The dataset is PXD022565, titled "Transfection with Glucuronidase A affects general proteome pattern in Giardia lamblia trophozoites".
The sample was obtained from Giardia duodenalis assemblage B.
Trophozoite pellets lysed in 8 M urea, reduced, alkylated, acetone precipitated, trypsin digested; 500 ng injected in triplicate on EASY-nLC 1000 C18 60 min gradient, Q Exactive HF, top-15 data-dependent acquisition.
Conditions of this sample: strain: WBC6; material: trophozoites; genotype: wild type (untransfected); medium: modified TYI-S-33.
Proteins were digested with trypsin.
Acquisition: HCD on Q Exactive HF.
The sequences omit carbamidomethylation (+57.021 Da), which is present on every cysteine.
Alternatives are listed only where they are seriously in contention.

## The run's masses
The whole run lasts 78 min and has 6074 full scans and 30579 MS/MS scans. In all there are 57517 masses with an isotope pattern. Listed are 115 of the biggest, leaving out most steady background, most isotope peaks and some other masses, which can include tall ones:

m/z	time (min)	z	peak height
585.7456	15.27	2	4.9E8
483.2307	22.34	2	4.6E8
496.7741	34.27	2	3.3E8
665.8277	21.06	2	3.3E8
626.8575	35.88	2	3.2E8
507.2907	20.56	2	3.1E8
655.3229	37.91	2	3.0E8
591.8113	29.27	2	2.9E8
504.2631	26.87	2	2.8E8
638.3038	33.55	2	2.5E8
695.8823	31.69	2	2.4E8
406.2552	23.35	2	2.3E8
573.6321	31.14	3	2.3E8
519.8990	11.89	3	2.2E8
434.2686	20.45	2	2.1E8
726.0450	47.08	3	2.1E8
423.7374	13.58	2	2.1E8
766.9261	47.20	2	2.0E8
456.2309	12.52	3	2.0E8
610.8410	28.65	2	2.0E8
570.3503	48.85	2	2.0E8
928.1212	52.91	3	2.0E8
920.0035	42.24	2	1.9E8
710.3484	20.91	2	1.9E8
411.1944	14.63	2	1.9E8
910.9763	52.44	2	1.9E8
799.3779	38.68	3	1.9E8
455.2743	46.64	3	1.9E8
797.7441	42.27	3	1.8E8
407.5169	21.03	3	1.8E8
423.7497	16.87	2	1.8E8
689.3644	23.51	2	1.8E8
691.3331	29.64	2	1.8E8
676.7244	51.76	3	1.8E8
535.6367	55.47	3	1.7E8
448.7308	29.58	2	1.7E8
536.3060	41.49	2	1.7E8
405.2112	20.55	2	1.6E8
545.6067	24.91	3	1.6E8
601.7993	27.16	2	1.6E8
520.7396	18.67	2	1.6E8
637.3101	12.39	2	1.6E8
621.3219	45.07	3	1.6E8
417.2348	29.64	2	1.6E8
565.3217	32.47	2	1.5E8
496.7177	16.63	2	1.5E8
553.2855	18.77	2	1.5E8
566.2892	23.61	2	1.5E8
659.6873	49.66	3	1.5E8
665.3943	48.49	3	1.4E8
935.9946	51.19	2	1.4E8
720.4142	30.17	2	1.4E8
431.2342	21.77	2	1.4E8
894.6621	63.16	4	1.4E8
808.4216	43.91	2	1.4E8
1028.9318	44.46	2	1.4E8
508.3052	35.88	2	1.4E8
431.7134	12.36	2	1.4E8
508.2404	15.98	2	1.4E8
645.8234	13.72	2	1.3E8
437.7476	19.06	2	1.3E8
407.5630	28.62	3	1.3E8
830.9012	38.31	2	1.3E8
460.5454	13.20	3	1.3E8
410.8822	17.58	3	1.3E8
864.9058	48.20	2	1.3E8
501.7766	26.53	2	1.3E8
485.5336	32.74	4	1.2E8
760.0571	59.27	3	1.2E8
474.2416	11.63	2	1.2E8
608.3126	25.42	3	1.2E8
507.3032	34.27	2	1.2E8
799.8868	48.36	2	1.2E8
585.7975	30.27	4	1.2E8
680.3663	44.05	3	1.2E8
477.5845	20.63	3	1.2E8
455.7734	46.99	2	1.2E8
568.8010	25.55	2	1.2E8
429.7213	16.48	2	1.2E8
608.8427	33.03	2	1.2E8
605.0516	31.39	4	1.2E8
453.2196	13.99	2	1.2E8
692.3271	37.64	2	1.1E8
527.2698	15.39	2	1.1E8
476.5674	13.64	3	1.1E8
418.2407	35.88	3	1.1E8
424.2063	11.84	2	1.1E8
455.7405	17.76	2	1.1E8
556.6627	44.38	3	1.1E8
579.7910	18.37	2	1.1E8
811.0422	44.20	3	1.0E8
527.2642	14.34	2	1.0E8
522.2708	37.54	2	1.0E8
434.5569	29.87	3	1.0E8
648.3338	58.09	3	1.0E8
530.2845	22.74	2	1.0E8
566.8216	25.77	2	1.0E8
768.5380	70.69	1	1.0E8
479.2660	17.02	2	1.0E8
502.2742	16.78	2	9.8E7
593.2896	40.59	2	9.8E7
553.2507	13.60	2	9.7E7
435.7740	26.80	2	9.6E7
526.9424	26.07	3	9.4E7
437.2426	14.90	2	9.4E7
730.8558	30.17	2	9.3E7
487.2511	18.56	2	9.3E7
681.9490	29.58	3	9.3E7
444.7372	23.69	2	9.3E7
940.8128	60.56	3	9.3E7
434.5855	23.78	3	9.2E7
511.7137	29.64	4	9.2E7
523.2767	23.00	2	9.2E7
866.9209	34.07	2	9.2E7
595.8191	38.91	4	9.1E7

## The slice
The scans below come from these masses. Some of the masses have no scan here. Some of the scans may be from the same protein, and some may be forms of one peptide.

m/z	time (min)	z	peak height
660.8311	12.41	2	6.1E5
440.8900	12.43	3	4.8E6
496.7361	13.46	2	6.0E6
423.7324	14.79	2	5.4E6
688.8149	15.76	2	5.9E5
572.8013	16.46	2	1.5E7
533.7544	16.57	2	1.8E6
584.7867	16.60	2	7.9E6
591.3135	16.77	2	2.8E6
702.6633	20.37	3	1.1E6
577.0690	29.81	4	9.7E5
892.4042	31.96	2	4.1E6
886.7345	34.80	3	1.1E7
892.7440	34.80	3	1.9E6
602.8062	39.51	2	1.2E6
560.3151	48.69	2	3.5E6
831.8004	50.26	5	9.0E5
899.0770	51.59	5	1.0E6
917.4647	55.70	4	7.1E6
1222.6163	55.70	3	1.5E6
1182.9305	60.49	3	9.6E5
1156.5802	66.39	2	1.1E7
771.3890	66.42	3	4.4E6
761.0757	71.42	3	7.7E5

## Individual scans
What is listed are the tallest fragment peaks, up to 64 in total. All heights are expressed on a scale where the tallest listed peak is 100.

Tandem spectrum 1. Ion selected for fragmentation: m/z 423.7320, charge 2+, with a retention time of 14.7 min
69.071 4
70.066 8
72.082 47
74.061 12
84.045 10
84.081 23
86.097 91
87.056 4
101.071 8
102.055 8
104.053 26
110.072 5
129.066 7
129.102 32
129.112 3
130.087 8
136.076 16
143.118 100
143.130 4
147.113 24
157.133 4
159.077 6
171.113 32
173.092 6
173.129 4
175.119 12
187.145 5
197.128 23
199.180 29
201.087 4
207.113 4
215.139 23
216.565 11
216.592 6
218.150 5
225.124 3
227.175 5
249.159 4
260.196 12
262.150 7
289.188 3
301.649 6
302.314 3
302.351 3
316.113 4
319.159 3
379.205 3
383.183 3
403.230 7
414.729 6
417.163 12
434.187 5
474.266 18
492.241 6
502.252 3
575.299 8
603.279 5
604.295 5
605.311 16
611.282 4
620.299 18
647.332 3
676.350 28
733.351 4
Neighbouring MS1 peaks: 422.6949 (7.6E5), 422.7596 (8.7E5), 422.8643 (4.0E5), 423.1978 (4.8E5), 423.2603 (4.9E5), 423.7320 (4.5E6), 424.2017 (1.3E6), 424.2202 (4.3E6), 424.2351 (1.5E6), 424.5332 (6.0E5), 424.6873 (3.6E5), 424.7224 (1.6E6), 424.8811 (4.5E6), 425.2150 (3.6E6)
Best candidate: AVTGEEIK - 98%
Peak annotations:
m/z 72.082: Imm-V
m/z 74.061: Imm-T
m/z 84.045: Imm-E-H2O
m/z 84.081: Imm-K-NH3
m/z 86.097: Imm-L/I
m/z 102.055: Imm-E
m/z 129.102: y1-H2O
m/z 130.087: y1-NH3
m/z 143.118: a2
m/z 147.113: y1
m/z 159.077: int TG
m/z 171.113: b2
m/z 260.196: y2
m/z 316.113: int GEE
m/z 379.205: y7-H2O²⁺
m/z 414.729: parent-H2O²⁺
m/z 417.163: int TGEE
m/z 575.299: y5
m/z 676.350: y6

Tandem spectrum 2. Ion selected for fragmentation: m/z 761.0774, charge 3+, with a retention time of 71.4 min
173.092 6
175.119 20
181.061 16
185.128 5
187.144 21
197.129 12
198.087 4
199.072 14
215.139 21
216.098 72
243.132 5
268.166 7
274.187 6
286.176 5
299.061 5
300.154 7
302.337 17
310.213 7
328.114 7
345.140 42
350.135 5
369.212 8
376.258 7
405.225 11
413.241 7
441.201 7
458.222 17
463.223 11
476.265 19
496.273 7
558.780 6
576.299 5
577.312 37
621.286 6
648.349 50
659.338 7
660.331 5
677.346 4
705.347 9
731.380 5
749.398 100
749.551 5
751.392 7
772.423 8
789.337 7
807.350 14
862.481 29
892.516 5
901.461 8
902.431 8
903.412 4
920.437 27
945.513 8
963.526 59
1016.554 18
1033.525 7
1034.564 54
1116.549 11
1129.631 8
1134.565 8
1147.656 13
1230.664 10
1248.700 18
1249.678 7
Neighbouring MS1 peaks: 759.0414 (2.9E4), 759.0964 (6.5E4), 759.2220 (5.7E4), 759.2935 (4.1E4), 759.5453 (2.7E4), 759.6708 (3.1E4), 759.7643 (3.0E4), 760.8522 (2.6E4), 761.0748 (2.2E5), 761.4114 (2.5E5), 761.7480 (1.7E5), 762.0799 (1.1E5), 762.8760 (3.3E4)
Best candidate: SQELYDALITIATLTATAMVR - 99%
Peak annotations:
m/z 173.092: int AT
m/z 175.119: y1
m/z 185.128: int AL
m/z 187.144: int IT-CO
m/z 197.129: int IT-H2O
m/z 198.087: b2-H2O
m/z 199.072: b2-NH3
m/z 215.139: int IT
m/z 216.098: b2
m/z 243.132: int EL
m/z 268.166: int TIA-H2O
m/z 274.187: y2
m/z 286.176: int TIA
m/z 300.154: int DAL
m/z 328.114: b3-NH3
m/z 345.140: b3
m/z 350.135: int YDA
m/z 405.225: y3
m/z 413.241: int DALI
m/z 441.201: b4-NH3
m/z 458.222: b4
m/z 476.265: y4
m/z 577.312: y5
m/z 621.286: b5
m/z 648.349: y6
m/z 731.380: y7-H2O
m/z 749.398: y7
m/z 789.337: b7-H2O
m/z 807.350: b7
m/z 862.481: y8
m/z 902.431: b8-H2O
m/z 903.412: b8-NH3
m/z 920.437: b8
m/z 945.513: y9-H2O
m/z 963.526: y9
m/z 1016.554: y10-H2O
m/z 1033.525: b9
m/z 1034.564: y10
m/z 1116.549: b10-H2O
m/z 1129.631: y11-H2O
m/z 1134.565: b10
m/z 1147.656: y11
m/z 1248.700: y12

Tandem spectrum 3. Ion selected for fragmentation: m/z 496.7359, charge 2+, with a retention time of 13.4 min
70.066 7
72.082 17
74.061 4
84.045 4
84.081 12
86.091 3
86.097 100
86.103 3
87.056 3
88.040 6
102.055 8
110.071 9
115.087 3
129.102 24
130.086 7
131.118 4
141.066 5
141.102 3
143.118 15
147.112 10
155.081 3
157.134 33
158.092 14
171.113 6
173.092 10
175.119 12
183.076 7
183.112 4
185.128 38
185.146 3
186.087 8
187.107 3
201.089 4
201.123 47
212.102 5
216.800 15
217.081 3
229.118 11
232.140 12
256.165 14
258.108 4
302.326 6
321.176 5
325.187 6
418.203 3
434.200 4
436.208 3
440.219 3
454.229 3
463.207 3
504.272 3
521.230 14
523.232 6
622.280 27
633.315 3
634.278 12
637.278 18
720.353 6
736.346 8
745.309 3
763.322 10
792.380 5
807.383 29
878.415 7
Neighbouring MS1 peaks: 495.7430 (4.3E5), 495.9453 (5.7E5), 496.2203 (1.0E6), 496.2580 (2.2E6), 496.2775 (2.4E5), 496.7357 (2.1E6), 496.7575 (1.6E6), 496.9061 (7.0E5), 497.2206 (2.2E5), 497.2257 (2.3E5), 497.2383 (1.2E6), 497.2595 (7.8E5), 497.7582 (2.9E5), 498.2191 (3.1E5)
Best candidate: EAGLTSSDGR - 95%
Peak annotations:
m/z 74.061: Imm-T
m/z 84.045: Imm-E-H2O
m/z 86.097: Imm-L/I
m/z 88.040: Imm-D
m/z 102.055: a1
m/z 158.092: y1-NH3
m/z 173.092: a2
m/z 175.119: y1
m/z 183.076: b2-H2O
m/z 201.089: b2
m/z 232.140: y2
m/z 258.108: b3
m/z 434.200: y4
m/z 454.229: b5-H2O
m/z 521.230: y5
m/z 622.280: y6
m/z 792.380: y8
Further peaks fit a co-eluting peptide: LAAVNSDSSK (2+), giving y1 147.112, b2 185.128, b3 256.165, y3 321.176, y5 523.232, y6 637.278, y7 736.346, y8 807.383, y9 878.415

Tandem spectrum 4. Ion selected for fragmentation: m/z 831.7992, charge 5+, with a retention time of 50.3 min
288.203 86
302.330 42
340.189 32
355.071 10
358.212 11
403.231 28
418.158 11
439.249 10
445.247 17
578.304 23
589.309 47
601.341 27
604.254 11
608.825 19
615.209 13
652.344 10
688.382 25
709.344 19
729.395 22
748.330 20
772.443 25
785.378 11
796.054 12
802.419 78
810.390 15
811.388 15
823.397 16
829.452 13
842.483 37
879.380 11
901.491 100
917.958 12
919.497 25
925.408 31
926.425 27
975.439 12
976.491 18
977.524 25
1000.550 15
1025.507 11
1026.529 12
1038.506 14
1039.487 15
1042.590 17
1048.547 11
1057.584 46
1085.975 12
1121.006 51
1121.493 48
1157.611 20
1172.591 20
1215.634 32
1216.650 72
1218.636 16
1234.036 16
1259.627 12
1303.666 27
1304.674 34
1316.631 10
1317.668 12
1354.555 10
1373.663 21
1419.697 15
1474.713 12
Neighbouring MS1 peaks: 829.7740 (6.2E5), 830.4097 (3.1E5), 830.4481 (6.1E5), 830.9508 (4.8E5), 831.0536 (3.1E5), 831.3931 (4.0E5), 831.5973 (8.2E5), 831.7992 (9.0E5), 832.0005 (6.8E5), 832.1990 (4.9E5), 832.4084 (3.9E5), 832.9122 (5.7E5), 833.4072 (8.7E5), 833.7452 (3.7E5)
Best candidate: AHDGMVHCLDAFGGKNPAAYGAPEIVTGGSDGVVNVWDIR at M+2 - 90%
Peak annotations:
m/z 288.203: y2
m/z 340.189: int PEI
m/z 403.231: y3
m/z 578.304: y10-NH3²⁺
m/z 589.309: y4
m/z 604.254: b11²⁺
m/z 688.382: y5
m/z 748.330: b7
m/z 785.378: y6-NH3
m/z 802.419: y6
m/z 901.491: y7
m/z 975.439: b19²⁺
m/z 1000.550: y8
m/z 1057.584: y9
m/z 1121.006: b22²⁺
m/z 1172.591: y10
m/z 1234.036: b24²⁺
m/z 1259.627: y11
m/z 1354.555: b12
m/z 1373.663: y13
m/z 1474.713: y14

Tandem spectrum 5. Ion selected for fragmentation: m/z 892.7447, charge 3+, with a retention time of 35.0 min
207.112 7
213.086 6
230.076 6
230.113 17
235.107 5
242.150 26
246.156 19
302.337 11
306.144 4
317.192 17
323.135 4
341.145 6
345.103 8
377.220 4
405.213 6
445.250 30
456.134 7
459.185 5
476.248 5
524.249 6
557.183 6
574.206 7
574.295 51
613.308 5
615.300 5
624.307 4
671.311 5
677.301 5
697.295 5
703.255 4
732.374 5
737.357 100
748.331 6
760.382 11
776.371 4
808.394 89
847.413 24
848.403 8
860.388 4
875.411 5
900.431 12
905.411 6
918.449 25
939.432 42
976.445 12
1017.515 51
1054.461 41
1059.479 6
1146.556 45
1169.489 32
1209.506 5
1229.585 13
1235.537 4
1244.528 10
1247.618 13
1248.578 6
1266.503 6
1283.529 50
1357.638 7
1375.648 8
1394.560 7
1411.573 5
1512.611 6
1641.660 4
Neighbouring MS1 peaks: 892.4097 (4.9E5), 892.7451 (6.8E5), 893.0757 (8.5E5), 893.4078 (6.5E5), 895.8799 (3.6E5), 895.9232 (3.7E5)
Best candidate: AVAYAFHSAVETQNDDM[Oxidation]AYEQAAR at M+2 - 85% or something unlisted - 15%
Peak annotations:
m/z 207.112: int AY-CO
m/z 230.076: int ND
m/z 230.113: int TQ
m/z 235.107: int AY
m/z 242.150: b3
m/z 246.156: y2
m/z 306.144: int AYA
m/z 317.192: y3
m/z 345.103: int NDD
m/z 377.220: a4
m/z 405.213: b4
m/z 445.250: y4
m/z 459.185: int TQND
m/z 476.248: b5
m/z 574.295: y5
m/z 615.300: b12-H2O²⁺
m/z 624.307: b12²⁺
m/z 737.357: y6
m/z 760.382: b7
m/z 808.394: y7
m/z 847.413: b8
m/z 860.388: b16²⁺
m/z 900.431: b9-H2O
m/z 918.449: b9
m/z 1017.515: b10
m/z 1146.556: b11
m/z 1229.585: b12-H2O
m/z 1247.618: b12
m/z 1357.638: b13-H2O
m/z 1375.648: b13

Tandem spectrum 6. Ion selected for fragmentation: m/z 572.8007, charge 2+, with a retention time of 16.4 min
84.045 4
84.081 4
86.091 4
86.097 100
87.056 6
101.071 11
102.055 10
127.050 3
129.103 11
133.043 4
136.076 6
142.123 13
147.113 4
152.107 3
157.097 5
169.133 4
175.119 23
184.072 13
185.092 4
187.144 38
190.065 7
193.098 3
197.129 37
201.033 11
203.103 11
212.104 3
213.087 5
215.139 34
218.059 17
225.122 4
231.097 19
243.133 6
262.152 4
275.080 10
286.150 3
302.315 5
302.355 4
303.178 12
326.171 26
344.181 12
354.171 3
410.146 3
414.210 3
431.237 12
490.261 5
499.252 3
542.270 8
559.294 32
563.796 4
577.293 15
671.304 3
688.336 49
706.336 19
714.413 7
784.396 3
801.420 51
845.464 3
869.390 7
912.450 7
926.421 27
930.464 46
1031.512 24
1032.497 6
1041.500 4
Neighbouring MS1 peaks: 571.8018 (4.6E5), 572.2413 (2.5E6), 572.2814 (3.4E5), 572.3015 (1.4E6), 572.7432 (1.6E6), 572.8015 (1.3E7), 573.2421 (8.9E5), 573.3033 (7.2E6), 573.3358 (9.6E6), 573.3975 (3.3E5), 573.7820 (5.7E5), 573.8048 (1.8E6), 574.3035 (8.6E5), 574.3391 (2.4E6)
Best candidate: ITELEQQQR - 99%
Peak annotations:
m/z 84.045: Imm-E-H2O
m/z 86.097: Imm-L/I
m/z 101.071: Imm-Q
m/z 102.055: Imm-E
m/z 175.119: y1
m/z 187.144: a2
m/z 197.129: b2-H2O
m/z 203.103: int TE-CO
m/z 213.087: int TE-H2O
m/z 215.139: b2
m/z 225.122: int EL-H2O
m/z 231.097: int TE
m/z 243.133: int EL
m/z 286.150: y2-NH3
m/z 303.178: y2
m/z 326.171: b3-H2O
m/z 344.181: b3
m/z 414.210: y3-NH3
m/z 431.237: y3
m/z 499.252: int LEQQ
m/z 542.270: y4-NH3
m/z 559.294: y4
m/z 563.796: parent-H2O²⁺
m/z 671.304: y5-NH3
m/z 688.336: y5
m/z 784.396: y6-NH3
m/z 801.420: y6
m/z 912.450: y7-H2O
m/z 930.464: y7
m/z 1031.512: y8

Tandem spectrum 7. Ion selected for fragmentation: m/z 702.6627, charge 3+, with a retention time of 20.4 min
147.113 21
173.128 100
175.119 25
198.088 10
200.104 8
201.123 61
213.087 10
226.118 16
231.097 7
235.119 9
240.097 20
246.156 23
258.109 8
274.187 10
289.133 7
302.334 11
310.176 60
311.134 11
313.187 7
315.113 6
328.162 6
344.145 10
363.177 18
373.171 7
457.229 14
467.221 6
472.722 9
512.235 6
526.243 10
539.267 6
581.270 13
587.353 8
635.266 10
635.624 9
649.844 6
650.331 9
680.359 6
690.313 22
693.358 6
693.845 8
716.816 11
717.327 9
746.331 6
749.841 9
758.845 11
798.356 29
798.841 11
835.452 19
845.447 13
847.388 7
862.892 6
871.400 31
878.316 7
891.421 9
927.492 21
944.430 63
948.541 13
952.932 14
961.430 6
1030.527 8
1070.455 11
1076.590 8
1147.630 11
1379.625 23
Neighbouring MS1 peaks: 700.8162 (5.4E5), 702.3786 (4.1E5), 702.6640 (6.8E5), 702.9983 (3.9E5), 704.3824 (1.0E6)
Best candidate: TVYPQHPSNHPTAYSDYK at M+1 - 99%
Protein: Uncharacterized protein (QR46_0591, A0A132NZ91)
Peak annotations:
m/z 147.113: y1
m/z 173.128: a2
m/z 201.123: b2
m/z 226.118: int PQ
m/z 235.119: int HP
m/z 310.176: y2
m/z 363.177: int PQH
m/z 472.722: y8²⁺
m/z 512.235: y4
m/z 526.243: int YPQH
m/z 581.270: b10²⁺
m/z 635.266: int PTAYSD
m/z 635.624: y16³⁺
m/z 690.313: y12²⁺
m/z 746.331: y6
m/z 749.841: y13-H2O²⁺
m/z 758.845: y13²⁺
m/z 847.388: y7
m/z 862.892: y15-NH3²⁺
m/z 871.400: y15²⁺
m/z 944.430: y8
m/z 952.932: y16²⁺
m/z 1379.625: y12

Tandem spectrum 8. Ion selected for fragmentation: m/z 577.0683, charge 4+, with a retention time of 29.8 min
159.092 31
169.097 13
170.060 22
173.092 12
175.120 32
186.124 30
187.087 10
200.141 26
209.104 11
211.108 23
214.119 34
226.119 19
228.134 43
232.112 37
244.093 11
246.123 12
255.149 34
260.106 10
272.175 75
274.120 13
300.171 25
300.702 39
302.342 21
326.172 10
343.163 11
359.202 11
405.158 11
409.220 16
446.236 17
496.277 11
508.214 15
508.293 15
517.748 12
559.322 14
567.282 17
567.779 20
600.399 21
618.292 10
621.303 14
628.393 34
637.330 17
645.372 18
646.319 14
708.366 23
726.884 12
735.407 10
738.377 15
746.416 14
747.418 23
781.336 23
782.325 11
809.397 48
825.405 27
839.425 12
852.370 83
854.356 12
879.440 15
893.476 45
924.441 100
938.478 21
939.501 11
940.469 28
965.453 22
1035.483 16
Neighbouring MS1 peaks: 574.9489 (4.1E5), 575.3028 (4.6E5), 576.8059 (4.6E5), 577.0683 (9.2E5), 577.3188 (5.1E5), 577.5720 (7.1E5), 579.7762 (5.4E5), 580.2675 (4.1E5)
Best candidate: RKPFVPQINNSQSHLLSPSR - 90%
Peak annotations:
m/z 175.120: y1
m/z 359.202: y3
m/z 409.220: y11³⁺
m/z 446.236: y4
m/z 559.322: y5
m/z 600.399: a5
m/z 628.393: b5
m/z 726.884: y13²⁺

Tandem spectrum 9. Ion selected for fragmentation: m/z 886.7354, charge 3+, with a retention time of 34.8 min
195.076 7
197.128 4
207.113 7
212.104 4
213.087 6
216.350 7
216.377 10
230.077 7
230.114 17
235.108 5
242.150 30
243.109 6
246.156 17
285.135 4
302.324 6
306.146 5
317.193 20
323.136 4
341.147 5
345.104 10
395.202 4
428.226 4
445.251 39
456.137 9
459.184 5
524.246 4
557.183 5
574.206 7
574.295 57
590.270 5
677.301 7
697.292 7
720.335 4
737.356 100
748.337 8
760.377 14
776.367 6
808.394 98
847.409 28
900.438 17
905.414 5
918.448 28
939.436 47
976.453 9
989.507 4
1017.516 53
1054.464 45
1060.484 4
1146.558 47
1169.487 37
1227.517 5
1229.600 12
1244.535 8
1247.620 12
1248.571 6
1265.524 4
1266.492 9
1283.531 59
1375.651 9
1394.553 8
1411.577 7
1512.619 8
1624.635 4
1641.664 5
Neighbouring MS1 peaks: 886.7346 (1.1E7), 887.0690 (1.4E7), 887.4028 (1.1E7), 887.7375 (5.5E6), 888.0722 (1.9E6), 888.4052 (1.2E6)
Best candidate: AVAYAFHSAVETQNDDMAYEQAAR - 99%
Peak annotations:
m/z 207.113: int AY-CO
m/z 212.104: int TQ-H2O
m/z 230.077: int ND
m/z 230.114: int TQ
m/z 235.108: int AY
m/z 242.150: b3
m/z 243.109: int QN
m/z 246.156: y2
m/z 285.135: int FH
m/z 306.146: int AYA
m/z 317.193: y3
m/z 345.104: int NDD
m/z 395.202: int HSAV
m/z 428.226: y4-NH3
m/z 445.251: y4
m/z 459.184: int TQND
m/z 574.295: y5
m/z 697.292: y12-H2O²⁺
m/z 720.335: y6-NH3
m/z 737.356: y6
m/z 760.377: b7
m/z 808.394: y7
m/z 847.409: b8
m/z 900.438: b9-H2O
m/z 918.448: b9
m/z 939.436: y8
m/z 1017.516: b10
m/z 1054.464: y9
m/z 1146.558: b11
m/z 1169.487: y10
m/z 1229.600: b12-H2O
m/z 1244.535: y22²⁺
m/z 1265.524: y11-H2O
m/z 1283.531: y11
m/z 1375.651: b13
m/z 1394.553: y12-NH3
m/z 1411.577: y12

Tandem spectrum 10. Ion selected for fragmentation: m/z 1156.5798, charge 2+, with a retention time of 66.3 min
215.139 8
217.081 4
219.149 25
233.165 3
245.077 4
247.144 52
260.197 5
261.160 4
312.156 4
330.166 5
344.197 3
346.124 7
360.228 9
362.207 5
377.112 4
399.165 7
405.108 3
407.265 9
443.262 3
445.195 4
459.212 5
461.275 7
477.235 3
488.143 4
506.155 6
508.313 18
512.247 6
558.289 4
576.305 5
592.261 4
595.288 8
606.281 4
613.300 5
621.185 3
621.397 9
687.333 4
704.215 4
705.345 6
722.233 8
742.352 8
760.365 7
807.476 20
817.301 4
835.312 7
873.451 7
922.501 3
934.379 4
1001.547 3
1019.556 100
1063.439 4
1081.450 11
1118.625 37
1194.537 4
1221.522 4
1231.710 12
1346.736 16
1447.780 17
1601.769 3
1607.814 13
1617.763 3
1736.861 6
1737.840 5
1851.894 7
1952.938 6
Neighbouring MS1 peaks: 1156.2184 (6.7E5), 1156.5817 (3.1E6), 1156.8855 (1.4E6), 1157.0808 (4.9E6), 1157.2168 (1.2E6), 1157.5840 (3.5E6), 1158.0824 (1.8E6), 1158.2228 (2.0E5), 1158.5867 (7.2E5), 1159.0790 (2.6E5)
Best candidate: VFITDECTDIVPDWLTFLK - 99%
Peak annotations:
m/z 215.139: int IT
m/z 217.081: int TD
m/z 219.149: a2
m/z 233.165: int FI-CO
m/z 245.077: int DE
m/z 247.144: b2
m/z 260.197: y2
m/z 261.160: int FI
m/z 312.156: int VPD
m/z 330.166: int ITD
m/z 344.197: int FIT-H2O
m/z 346.124: int TDE
m/z 360.228: b3
m/z 362.207: int FIT
m/z 377.112: int CTD
m/z 399.165: int PDW
m/z 405.108: int DEC
m/z 407.265: y3
m/z 443.262: b4-H2O
m/z 459.212: int ITDE
m/z 461.275: b4
m/z 477.235: int FITD
m/z 506.155: int TDEC
m/z 508.313: y4
m/z 512.247: int PDWL
m/z 558.289: b5-H2O
m/z 576.305: b5
m/z 613.300: int PDWLT
m/z 621.397: y5
m/z 687.333: b6-H2O
m/z 705.345: b6
m/z 760.365: int PDWLTF
m/z 807.476: y6
m/z 922.501: y7
m/z 1001.547: y8-H2O
m/z 1019.556: y8
m/z 1063.439: b9-H2O
m/z 1081.450: b9
m/z 1118.625: y9
m/z 1194.537: b10
m/z 1231.710: y10
m/z 1346.736: y11
m/z 1447.780: y12
m/z 1607.814: y13
m/z 1736.861: y14
m/z 1851.894: y15
m/z 1952.938: y16

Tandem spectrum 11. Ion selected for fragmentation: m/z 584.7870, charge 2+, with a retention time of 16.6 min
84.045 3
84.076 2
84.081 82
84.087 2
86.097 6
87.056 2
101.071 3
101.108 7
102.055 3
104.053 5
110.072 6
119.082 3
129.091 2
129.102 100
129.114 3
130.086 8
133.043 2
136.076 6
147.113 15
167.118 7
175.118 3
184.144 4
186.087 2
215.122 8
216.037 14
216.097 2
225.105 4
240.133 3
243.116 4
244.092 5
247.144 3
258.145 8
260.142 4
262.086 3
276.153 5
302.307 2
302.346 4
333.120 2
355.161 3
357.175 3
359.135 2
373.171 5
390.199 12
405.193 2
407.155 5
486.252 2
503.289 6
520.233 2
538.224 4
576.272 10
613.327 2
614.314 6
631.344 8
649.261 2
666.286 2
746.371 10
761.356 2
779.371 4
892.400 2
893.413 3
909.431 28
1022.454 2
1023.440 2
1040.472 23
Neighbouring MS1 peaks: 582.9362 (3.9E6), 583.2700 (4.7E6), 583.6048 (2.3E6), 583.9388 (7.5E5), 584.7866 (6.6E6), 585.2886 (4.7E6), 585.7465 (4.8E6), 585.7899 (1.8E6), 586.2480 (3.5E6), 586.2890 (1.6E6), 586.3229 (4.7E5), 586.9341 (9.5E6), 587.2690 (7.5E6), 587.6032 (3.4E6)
Best candidate: KMYDQLNEK - 99%
Protein: Beta giardin (bg, A0A5S9MJQ5)
Peak annotations:
m/z 84.045: Imm-E-H2O
m/z 84.081: Imm-K-NH3
m/z 86.097: Imm-L/I
m/z 87.056: Imm-N
m/z 101.071: Imm-Q
m/z 101.108: a1
m/z 102.055: Imm-E
m/z 104.053: Imm-M
m/z 129.102: y1-H2O
m/z 130.086: y1-NH3
m/z 136.076: Imm-Y
m/z 147.113: y1
m/z 216.097: int DQ-CO
m/z 243.116: b2-NH3
m/z 244.092: int DQ
m/z 258.145: y2-H2O
m/z 260.142: b2
m/z 276.153: y2
m/z 357.175: int DQL
m/z 373.171: y3-NH3
m/z 390.199: y3
m/z 405.193: b3-H2O
m/z 407.155: int YDQ
m/z 486.252: y4-NH3
m/z 503.289: y4
m/z 520.233: b4-H2O
m/z 538.224: b4
m/z 576.272: parent-NH3²⁺
m/z 613.327: y5-H2O
m/z 614.314: y5-NH3
m/z 631.344: y5
m/z 649.261: b5-NH3
m/z 666.286: b5
m/z 746.371: y6
m/z 761.356: b6-H2O
m/z 779.371: b6
m/z 892.400: y7-NH3
m/z 893.413: b7
m/z 909.431: y7
m/z 1022.454: b8
m/z 1023.440: y8-NH3
m/z 1040.472: y8

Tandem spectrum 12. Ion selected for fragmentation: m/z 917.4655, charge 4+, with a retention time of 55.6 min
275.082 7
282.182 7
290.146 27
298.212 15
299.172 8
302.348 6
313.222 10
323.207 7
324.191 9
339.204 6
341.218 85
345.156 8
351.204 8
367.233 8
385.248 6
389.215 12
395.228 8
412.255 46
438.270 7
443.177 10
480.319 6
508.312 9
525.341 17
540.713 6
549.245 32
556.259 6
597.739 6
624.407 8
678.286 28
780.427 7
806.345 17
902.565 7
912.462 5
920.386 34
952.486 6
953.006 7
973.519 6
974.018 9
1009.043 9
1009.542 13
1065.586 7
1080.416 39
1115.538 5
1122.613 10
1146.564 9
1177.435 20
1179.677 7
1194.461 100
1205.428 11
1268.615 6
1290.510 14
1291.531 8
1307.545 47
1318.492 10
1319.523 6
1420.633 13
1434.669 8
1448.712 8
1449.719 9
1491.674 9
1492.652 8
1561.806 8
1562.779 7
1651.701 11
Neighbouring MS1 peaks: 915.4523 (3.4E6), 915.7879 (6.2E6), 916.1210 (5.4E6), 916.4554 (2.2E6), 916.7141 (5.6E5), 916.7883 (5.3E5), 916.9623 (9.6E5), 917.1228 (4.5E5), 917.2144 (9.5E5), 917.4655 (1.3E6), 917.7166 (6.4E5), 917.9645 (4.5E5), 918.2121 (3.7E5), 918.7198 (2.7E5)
Best candidate: NLLALVTAPHVLSKPDTEICALLNCNQECVDR at M+3 - 99%
Peak annotations:
m/z 275.082: int NC
m/z 290.146: y2
m/z 298.212: int LLA
m/z 313.222: a3
m/z 323.207: b3-H2O
m/z 324.191: b3-NH3
m/z 341.218: b3
m/z 345.156: int ICA
m/z 389.215: y3
m/z 395.228: b4-NH3
m/z 412.255: b4
m/z 443.177: int PDTE
m/z 508.312: b5-NH3
m/z 525.341: b5
m/z 540.713: y8²⁺
m/z 549.245: y4
m/z 556.259: int PDTEI
m/z 597.739: y9²⁺
m/z 624.407: b6
m/z 678.286: y5
m/z 806.345: y6
m/z 912.462: parent-NH3⁴⁺
m/z 920.386: y7
m/z 1080.416: y8
m/z 1122.613: b21²⁺
m/z 1177.435: y9-NH3
m/z 1194.461: y9
m/z 1290.510: y10-NH3
m/z 1307.545: y10
m/z 1420.633: y11
m/z 1434.669: y24²⁺
m/z 1491.674: y12
m/z 1651.701: y13

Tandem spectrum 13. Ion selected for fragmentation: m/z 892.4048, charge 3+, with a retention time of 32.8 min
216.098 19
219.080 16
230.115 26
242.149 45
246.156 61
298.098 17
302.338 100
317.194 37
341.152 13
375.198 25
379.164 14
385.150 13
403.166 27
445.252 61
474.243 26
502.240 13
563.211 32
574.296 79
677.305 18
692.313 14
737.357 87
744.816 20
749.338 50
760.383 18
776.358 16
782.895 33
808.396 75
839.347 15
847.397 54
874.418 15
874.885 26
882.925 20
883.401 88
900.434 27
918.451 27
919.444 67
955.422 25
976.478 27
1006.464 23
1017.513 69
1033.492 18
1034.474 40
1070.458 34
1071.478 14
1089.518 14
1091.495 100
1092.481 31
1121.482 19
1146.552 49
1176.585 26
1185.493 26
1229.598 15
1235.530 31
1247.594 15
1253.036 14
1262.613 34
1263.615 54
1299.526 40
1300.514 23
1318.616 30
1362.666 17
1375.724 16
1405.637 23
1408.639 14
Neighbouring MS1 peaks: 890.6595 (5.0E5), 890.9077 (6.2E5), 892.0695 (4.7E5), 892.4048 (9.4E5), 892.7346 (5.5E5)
Best candidate: AVAYAFHSAVETQNDDM[Oxidation]AYEQAAR at M+1 - 95%
Peak annotations:
m/z 242.149: b3
m/z 246.156: y2
m/z 317.194: y3
m/z 445.252: y4
m/z 574.296: y5
m/z 737.357: y6
m/z 760.383: b7
m/z 808.396: y7
m/z 847.397: b8
m/z 900.434: b9-H2O
m/z 918.451: b9
m/z 955.422: y8
m/z 1006.464: y9-CH4SO
m/z 1017.513: b10
m/z 1070.458: y9
m/z 1121.482: y10-CH4SO
m/z 1146.552: b11
m/z 1185.493: y10
m/z 1229.598: b12-H2O
m/z 1235.530: y11-CH4SO
m/z 1247.594: b12
m/z 1299.526: y11

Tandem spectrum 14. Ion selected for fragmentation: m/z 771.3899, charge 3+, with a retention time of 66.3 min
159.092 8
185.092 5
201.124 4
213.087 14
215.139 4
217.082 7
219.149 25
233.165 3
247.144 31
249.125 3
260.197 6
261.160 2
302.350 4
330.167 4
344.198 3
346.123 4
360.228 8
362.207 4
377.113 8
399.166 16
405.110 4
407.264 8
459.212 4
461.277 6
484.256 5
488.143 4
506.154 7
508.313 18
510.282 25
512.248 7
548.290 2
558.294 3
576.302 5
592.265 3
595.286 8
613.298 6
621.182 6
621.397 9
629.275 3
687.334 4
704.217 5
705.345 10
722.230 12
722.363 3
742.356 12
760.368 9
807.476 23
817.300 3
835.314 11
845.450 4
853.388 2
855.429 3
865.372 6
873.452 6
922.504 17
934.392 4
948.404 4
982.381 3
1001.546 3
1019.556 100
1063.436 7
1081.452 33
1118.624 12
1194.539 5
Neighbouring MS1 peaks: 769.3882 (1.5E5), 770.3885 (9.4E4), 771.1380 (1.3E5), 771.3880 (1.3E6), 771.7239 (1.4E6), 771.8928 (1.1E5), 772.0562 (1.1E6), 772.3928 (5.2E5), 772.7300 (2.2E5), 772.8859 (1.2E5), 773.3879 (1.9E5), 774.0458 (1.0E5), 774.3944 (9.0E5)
Same neutral mass as scan 10, in a different charge state and at about the same time. The peaks in common include that scan's y2, y3, y4, y5, y6, y7, y8 and y9.
Best candidate: VFITDECTDIVPDWLTFLK - 99%
Peak annotations:
m/z 159.092: Imm-W
m/z 185.092: int PD-CO
m/z 213.087: int PD
m/z 215.139: int IT
m/z 217.082: int TD
m/z 219.149: a2
m/z 233.165: int FI-CO
m/z 247.144: b2
m/z 249.125: int TF
m/z 260.197: y2
m/z 261.160: int FI
m/z 330.167: int ITD
m/z 344.198: int FIT-H2O
m/z 346.123: int TDE
m/z 360.228: b3
m/z 362.207: int FIT
m/z 377.113: int CTD
m/z 399.166: int PDW
m/z 405.110: int DEC
m/z 407.264: y3
m/z 459.212: int ITDE
m/z 461.277: b4
m/z 506.154: int TDEC
m/z 508.313: y4
m/z 510.282: y8²⁺
m/z 512.248: int PDWL
m/z 548.290: int WLTF
m/z 558.294: b5-H2O
m/z 576.302: b5
m/z 613.298: int PDWLT
m/z 621.397: y5
m/z 687.334: b6-H2O
m/z 705.345: b6
m/z 760.368: int PDWLTF
m/z 807.476: y6
m/z 865.372: b7
m/z 922.504: y7
m/z 1001.546: y8-H2O
m/z 1019.556: y8
m/z 1063.436: b9-H2O
m/z 1081.452: b9
m/z 1118.624: y9
m/z 1194.539: b10

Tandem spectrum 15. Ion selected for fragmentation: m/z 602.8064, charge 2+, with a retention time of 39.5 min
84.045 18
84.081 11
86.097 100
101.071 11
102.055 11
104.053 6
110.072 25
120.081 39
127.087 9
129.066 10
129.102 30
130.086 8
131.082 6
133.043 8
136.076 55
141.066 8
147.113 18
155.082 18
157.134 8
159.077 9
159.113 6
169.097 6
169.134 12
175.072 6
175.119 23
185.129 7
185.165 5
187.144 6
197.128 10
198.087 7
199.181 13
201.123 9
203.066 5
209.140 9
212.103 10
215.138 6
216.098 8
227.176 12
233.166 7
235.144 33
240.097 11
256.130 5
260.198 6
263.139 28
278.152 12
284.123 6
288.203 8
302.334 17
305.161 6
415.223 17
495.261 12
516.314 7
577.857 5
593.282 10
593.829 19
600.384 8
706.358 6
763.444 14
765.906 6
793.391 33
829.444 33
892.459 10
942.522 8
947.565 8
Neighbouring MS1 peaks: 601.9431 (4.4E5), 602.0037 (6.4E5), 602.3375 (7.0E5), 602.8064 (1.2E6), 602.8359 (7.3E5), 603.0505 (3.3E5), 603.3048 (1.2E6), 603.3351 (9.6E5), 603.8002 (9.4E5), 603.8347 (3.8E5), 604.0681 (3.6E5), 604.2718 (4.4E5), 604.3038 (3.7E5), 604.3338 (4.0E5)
Best candidate: GTGPVSIWEMK - 99%
Protein: Putative WD40 domain protein (QR46_0131, A0A132P0M0)
Peak annotations:
m/z 84.045: Imm-E-H2O
m/z 84.081: Imm-K-NH3
m/z 86.097: Imm-L/I
m/z 102.055: Imm-E
m/z 104.053: Imm-M
m/z 129.102: y1-H2O
m/z 130.086: y1-NH3
m/z 131.082: a2
m/z 141.066: b2-H2O
m/z 147.113: y1
m/z 159.077: b2
m/z 198.087: b3-H2O
m/z 216.098: b3
m/z 256.130: int TGP
m/z 278.152: y2
m/z 495.261: y8²⁺
m/z 593.282: y4
m/z 706.358: y5
m/z 793.391: y6
m/z 892.459: y7

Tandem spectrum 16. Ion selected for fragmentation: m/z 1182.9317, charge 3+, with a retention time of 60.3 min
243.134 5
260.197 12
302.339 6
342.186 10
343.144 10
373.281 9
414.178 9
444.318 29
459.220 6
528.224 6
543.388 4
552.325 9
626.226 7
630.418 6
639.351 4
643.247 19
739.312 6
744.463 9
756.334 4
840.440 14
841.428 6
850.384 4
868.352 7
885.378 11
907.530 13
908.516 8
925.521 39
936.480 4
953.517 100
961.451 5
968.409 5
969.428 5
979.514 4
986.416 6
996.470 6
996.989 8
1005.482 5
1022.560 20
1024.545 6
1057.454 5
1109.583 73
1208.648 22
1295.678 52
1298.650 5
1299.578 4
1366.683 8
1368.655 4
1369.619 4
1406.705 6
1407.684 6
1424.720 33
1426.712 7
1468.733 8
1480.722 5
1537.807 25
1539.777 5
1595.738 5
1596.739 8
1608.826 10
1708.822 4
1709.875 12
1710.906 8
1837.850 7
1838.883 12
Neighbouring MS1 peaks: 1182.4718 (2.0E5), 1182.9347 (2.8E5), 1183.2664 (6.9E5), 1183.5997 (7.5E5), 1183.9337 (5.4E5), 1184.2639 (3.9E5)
Best candidate: ANRPISSNIPMNANDLETALESVSDYNSVALLK - 99%
Peak annotations:
m/z 243.134: int LE
m/z 260.197: y2
m/z 342.186: b3
m/z 343.144: int PMN
m/z 373.281: y3
m/z 414.178: int PMNA
m/z 444.318: y4
m/z 528.224: int PMNAN
m/z 543.388: y5
m/z 552.325: b5
m/z 630.418: y6
m/z 639.351: b6
m/z 643.247: int PMNAND
m/z 744.463: y7
m/z 840.440: b8
m/z 907.530: y8
m/z 925.521: a9
m/z 936.480: b9-NH3
m/z 953.517: b9
m/z 961.451: b18-NH3²⁺
m/z 996.470: b19-H2O²⁺
m/z 996.989: b19-NH3²⁺
m/z 1005.482: b19²⁺
m/z 1022.560: y9
m/z 1109.583: y10
m/z 1208.648: y11
m/z 1295.678: y12
m/z 1366.683: b13
m/z 1406.705: y13-H2O
m/z 1407.684: y13-NH3
m/z 1424.720: y13
m/z 1480.722: b14
m/z 1537.807: y14
m/z 1595.738: b15
m/z 1596.739: b15 M+1
m/z 1608.826: y15
m/z 1708.822: b16
m/z 1709.875: y16
m/z 1837.850: b17

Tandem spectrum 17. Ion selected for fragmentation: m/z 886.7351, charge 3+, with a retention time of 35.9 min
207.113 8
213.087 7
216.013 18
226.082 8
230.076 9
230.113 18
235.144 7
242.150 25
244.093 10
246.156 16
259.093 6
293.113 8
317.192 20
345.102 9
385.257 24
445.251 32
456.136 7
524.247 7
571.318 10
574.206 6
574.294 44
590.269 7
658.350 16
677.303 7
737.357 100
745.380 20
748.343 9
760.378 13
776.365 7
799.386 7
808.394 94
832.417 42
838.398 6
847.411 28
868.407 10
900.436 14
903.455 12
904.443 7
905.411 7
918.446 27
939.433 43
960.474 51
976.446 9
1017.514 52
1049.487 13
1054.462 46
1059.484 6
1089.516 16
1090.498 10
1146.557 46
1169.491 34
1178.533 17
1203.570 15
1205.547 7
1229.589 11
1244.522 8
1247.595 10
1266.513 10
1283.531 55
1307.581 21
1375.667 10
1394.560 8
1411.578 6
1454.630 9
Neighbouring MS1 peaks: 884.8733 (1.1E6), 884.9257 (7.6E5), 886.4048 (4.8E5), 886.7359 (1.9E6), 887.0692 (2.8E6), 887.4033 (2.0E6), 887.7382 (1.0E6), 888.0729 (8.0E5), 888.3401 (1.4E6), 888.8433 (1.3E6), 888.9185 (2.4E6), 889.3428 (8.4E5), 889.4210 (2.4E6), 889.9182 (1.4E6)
Same precursor as scan 9. Shared peaks include that scan's y5, y6, y7, y8, y9, y10, y11 and y12.
Best candidate: AVAYAFHSAVETQNDDMAYEQAAR - 99%
Peak annotations:
m/z 230.076: int ND
m/z 230.113: int TQ
m/z 242.150: b3
m/z 246.156: y2
m/z 293.113: int YE
m/z 317.192: y3
m/z 345.102: int NDD
m/z 445.251: y4
m/z 574.294: y5
m/z 737.357: y6
m/z 760.378: b7
m/z 808.394: y7
m/z 847.411: b8
m/z 900.436: b9-H2O
m/z 918.446: b9
m/z 939.433: y8
m/z 1017.514: b10
m/z 1054.462: y9
m/z 1146.557: b11
m/z 1169.491: y10
m/z 1229.589: b12-H2O
m/z 1247.595: b12
m/z 1266.513: y11-NH3
m/z 1283.531: y11
m/z 1375.667: b13
m/z 1394.560: y12-NH3
m/z 1411.578: y12

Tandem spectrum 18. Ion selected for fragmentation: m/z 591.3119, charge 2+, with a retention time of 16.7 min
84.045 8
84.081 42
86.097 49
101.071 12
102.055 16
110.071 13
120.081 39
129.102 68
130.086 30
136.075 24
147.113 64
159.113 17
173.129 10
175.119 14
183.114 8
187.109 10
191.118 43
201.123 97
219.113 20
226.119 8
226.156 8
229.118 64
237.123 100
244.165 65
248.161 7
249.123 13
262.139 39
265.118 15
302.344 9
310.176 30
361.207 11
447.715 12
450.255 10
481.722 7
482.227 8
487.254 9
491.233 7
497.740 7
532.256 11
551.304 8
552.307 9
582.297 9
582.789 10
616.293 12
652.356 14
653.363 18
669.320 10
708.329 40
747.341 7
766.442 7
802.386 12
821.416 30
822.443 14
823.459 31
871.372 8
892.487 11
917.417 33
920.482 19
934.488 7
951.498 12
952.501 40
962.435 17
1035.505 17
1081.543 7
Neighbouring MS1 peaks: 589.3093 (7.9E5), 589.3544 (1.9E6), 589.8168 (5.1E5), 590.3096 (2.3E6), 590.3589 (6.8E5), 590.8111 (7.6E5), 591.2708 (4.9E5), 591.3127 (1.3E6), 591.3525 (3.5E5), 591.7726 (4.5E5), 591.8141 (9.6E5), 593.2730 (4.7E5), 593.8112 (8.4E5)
Best candidate: RYASTEIVDK - 90%
Peak annotations:
m/z 84.045: Imm-E-H2O
m/z 84.081: Imm-K-NH3
m/z 86.097: Imm-L/I
m/z 102.055: Imm-E
m/z 129.102: y1-H2O
m/z 130.086: y1-NH3
m/z 136.075: Imm-Y
m/z 147.113: y1
m/z 262.139: y2
m/z 361.207: y3
m/z 708.329: b6
m/z 821.416: b7
m/z 892.487: a8
m/z 920.482: b8
m/z 1035.505: b9
Further peaks fit a co-eluting peptide: AFGSAGHAGDYK (2+), giving b2 219.113, y2 310.176, y4 482.227, y7 747.341, b10 871.372, y10 962.435

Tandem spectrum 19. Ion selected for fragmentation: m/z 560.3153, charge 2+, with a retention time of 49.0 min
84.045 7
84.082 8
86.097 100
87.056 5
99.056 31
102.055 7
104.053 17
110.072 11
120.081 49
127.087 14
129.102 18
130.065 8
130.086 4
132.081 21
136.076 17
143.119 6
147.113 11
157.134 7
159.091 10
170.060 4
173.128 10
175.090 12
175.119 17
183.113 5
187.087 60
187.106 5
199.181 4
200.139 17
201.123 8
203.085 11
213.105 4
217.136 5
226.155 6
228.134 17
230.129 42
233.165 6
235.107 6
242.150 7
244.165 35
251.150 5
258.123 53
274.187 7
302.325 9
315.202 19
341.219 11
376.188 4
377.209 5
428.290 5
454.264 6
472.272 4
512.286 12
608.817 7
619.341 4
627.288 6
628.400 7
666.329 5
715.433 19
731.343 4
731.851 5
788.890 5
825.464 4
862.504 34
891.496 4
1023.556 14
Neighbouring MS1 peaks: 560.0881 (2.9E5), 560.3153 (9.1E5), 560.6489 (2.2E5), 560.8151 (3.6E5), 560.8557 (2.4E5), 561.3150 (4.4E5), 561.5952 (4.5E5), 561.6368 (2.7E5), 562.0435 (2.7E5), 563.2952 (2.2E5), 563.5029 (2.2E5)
Best candidate: AWFSSLLAPK - 99%
Peak annotations:
m/z 84.082: Imm-K-NH3
m/z 86.097: Imm-L/I
m/z 120.081: Imm-F
m/z 129.102: y1-H2O
m/z 130.086: y1-NH3
m/z 147.113: y1
m/z 159.091: Imm-W
m/z 173.128: int SL-CO
m/z 183.113: int SL-H2O
m/z 201.123: int SL
m/z 226.155: y2-H2O
m/z 230.129: a2
m/z 235.107: int FS
m/z 244.165: y2
m/z 258.123: b2
m/z 315.202: y3
m/z 428.290: y4
m/z 628.400: y6
m/z 715.433: y7
m/z 862.504: y8

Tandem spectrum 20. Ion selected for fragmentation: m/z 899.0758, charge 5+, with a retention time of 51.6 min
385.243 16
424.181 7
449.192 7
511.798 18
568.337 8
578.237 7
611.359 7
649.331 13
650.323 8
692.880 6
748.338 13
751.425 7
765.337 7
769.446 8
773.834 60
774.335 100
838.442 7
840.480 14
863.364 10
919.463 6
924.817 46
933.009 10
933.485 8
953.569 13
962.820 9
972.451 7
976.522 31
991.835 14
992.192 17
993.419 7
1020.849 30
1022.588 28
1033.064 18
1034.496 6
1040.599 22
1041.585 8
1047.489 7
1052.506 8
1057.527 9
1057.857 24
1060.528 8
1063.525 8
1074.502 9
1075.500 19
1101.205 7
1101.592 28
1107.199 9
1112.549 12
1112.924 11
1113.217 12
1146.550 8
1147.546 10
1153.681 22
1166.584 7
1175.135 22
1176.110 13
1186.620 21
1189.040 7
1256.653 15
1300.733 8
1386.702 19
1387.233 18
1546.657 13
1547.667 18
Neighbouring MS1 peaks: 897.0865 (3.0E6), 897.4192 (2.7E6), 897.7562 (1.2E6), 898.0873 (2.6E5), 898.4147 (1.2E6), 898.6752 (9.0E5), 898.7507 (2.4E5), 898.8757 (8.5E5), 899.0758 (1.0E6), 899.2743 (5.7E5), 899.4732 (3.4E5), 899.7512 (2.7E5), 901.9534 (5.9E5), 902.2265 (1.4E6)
Best candidate: SAILKPETISLFQSSNPYYFHLSSSNLNQPLQVRPNIER at M+3 - 85% or something unlisted - 15%
Peak annotations:
m/z 385.243: b4
m/z 511.798: b10-H2O²⁺
m/z 568.337: b11-H2O²⁺
m/z 611.359: y10²⁺
m/z 840.480: b8
m/z 924.817: y23³⁺
m/z 933.009: y16²⁺
m/z 933.485: b25³⁺
m/z 953.569: b9
m/z 962.820: y24³⁺
m/z 976.522: y17²⁺
m/z 991.835: y25³⁺
m/z 1020.849: y26³⁺
m/z 1022.588: b10-H2O
m/z 1033.064: y18²⁺
m/z 1040.599: b10
m/z 1063.525: y27³⁺
m/z 1101.592: y19²⁺
m/z 1112.549: y28³⁺
m/z 1153.681: b11
m/z 1175.135: y20²⁺
m/z 1256.653: y21²⁺
m/z 1300.733: b12
m/z 1386.702: y23²⁺

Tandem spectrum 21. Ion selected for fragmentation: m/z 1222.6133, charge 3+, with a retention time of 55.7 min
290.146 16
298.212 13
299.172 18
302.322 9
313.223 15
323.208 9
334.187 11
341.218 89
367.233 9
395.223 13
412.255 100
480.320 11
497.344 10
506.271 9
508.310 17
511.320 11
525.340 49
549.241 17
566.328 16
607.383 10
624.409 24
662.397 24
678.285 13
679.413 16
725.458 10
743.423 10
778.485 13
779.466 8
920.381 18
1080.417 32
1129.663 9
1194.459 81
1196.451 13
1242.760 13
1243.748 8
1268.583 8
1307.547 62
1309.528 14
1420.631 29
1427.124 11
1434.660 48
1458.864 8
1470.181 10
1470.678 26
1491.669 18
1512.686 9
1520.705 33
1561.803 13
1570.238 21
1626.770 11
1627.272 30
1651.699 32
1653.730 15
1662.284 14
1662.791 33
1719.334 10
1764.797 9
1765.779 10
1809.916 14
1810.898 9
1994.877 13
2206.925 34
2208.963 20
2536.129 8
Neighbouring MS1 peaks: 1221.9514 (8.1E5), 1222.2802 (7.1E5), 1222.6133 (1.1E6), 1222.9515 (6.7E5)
Best candidate: NLLALVTAPHVLSKPDTEICALLNCNQECVDR at M+2 - 99%
Peak annotations:
m/z 290.146: y2
m/z 298.212: int LLA
m/z 313.223: a3
m/z 323.208: b3-H2O
m/z 334.187: int PHV
m/z 341.218: b3
m/z 395.223: b4-NH3
m/z 412.255: b4
m/z 497.344: a5
m/z 508.310: b5-NH3
m/z 525.340: b5
m/z 549.241: y4
m/z 607.383: b6-NH3
m/z 624.409: b6
m/z 662.397: int PHVLSK
m/z 678.285: y5
m/z 725.458: b7
m/z 778.485: b8-H2O
m/z 779.466: b8-NH3
m/z 920.381: y7
m/z 1080.417: y8
m/z 1129.663: b11
m/z 1194.459: y9
m/z 1242.760: b12
m/z 1307.547: y10
m/z 1420.631: y11
m/z 1434.660: y24²⁺
m/z 1470.181: y25²⁺
m/z 1470.678: y25²⁺ M+1
m/z 1491.669: y12
m/z 1520.705: y26²⁺
m/z 1570.238: y27²⁺
m/z 1626.770: y28²⁺
m/z 1627.272: y28²⁺ M+1
m/z 1651.699: y13
m/z 1662.284: y29²⁺
m/z 1662.791: y29²⁺ M+1
m/z 1764.797: y14
m/z 1994.877: y16
m/z 2206.925: y18

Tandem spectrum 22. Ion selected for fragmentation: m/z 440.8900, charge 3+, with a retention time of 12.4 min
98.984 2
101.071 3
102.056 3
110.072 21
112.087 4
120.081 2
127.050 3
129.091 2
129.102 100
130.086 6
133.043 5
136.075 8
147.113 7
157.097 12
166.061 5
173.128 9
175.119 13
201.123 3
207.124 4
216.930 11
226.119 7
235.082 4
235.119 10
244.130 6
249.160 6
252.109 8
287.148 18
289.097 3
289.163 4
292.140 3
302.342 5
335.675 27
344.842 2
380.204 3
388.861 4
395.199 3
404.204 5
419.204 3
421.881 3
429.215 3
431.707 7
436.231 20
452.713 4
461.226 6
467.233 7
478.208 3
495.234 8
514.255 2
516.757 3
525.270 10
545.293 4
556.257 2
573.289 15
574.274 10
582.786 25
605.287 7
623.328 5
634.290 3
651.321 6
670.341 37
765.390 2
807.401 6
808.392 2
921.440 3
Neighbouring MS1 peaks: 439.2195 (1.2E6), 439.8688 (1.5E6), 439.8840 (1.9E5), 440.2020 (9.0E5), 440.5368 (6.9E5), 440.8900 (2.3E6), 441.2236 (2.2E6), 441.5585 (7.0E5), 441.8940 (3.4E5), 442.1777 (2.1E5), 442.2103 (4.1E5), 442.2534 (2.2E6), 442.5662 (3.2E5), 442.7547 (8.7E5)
Best candidate: GVDKNHPHFNR - 99%
Peak annotations:
m/z 110.072: Imm-H
m/z 112.087: Imm-R-NH3
m/z 120.081: Imm-F
m/z 129.102: a2
m/z 157.097: b2
m/z 175.119: y1
m/z 207.124: int HP-CO
m/z 235.119: int HP
m/z 244.130: a3
m/z 252.109: int NH
m/z 287.148: y4²⁺
m/z 289.163: y2
m/z 335.675: y5²⁺
m/z 380.204: int KNH
m/z 388.861: y9³⁺
m/z 404.204: y6²⁺
m/z 419.204: y3-NH3
m/z 421.881: y10³⁺
m/z 436.231: y3
m/z 452.713: y7-NH3²⁺
m/z 461.226: y7²⁺
m/z 495.234: int DKNH
m/z 516.757: b9²⁺
m/z 525.270: y8²⁺
m/z 556.257: y4-NH3
m/z 573.289: y4
m/z 574.274: y9-NH3²⁺
m/z 582.786: y9²⁺
m/z 623.328: a6
m/z 634.290: b6-NH3
m/z 651.321: b6
m/z 670.341: y5
m/z 807.401: y6
m/z 921.440: y7

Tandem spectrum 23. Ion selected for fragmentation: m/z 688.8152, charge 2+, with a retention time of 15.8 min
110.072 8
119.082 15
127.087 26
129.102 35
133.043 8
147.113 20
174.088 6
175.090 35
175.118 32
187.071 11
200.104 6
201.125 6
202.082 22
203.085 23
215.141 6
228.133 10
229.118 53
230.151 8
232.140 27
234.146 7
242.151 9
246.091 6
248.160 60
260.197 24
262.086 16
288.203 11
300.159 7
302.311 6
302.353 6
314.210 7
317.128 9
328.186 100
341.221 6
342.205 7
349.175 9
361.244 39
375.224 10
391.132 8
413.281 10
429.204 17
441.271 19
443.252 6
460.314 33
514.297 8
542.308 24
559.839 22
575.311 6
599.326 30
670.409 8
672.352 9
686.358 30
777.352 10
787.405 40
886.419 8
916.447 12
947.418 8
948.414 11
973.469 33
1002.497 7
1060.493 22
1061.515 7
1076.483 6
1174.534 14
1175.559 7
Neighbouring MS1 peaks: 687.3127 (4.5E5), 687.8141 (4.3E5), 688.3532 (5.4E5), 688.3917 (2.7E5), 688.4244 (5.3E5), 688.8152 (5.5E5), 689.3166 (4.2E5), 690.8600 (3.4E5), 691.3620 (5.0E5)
Best candidate: AMNSGETSGPNVGR - 99%
Peak annotations:
m/z 175.090: a2
m/z 175.118: y1
m/z 203.085: b2
m/z 232.140: y2
m/z 317.128: b3
m/z 542.308: y5
m/z 599.326: y6
m/z 686.358: y7
m/z 787.405: y8
m/z 916.447: y9
m/z 973.469: y10
m/z 1060.493: y11
m/z 1174.534: y12

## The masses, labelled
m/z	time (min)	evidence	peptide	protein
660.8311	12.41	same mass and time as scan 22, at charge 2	GVDKNHPHFNR	-
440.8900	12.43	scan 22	GVDKNHPHFNR	-
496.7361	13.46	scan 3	EAGLTSSDGR	-
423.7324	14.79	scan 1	AVTGEEIK	-
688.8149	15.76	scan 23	AMNSGETSGPNVGR	-
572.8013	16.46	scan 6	ITELEQQQR	-
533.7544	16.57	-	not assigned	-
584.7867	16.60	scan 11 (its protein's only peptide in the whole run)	KMYDQLNEK	Beta giardin (A0A5S9MJQ5) (rests on one peptide)
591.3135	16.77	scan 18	RYASTEIVDK	-
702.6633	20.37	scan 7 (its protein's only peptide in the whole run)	TVYPQHPSNHPTAYSDYK at M+1	Uncharacterized protein (A0A132NZ91) (rests on one peptide)
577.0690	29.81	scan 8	RKPFVPQINNSQSHLLSPSR	-
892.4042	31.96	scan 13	AVAYAFHSAVETQNDDM[Oxidation]AYEQAAR at M+1	-
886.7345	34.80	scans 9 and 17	AVAYAFHSAVETQNDDMAYEQAAR	-
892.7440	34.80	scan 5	AVAYAFHSAVETQNDDM[Oxidation]AYEQAAR at M+2	-
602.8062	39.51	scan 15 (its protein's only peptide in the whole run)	GTGPVSIWEMK	Putative WD40 domain protein (A0A132P0M0) (rests on one peptide)
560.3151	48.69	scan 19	AWFSSLLAPK	-
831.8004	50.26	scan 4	AHDGMVHCLDAFGGKNPAAYGAPEIVTGGSDGVVNVWDIR at M+2	-
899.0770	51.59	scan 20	SAILKPETISLFQSSNPYYFHLSSSNLNQPLQVRPNIER at M+3	-
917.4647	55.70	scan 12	NLLALVTAPHVLSKPDTEICALLNCNQECVDR at M+3	-
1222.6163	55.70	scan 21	NLLALVTAPHVLSKPDTEICALLNCNQECVDR at M+2	-
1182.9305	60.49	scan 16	ANRPISSNIPMNANDLETALESVSDYNSVALLK	-
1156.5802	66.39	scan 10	VFITDECTDIVPDWLTFLK	-
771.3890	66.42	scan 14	VFITDECTDIVPDWLTFLK	-
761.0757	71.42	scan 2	SQELYDALITIATLTATAMVR	-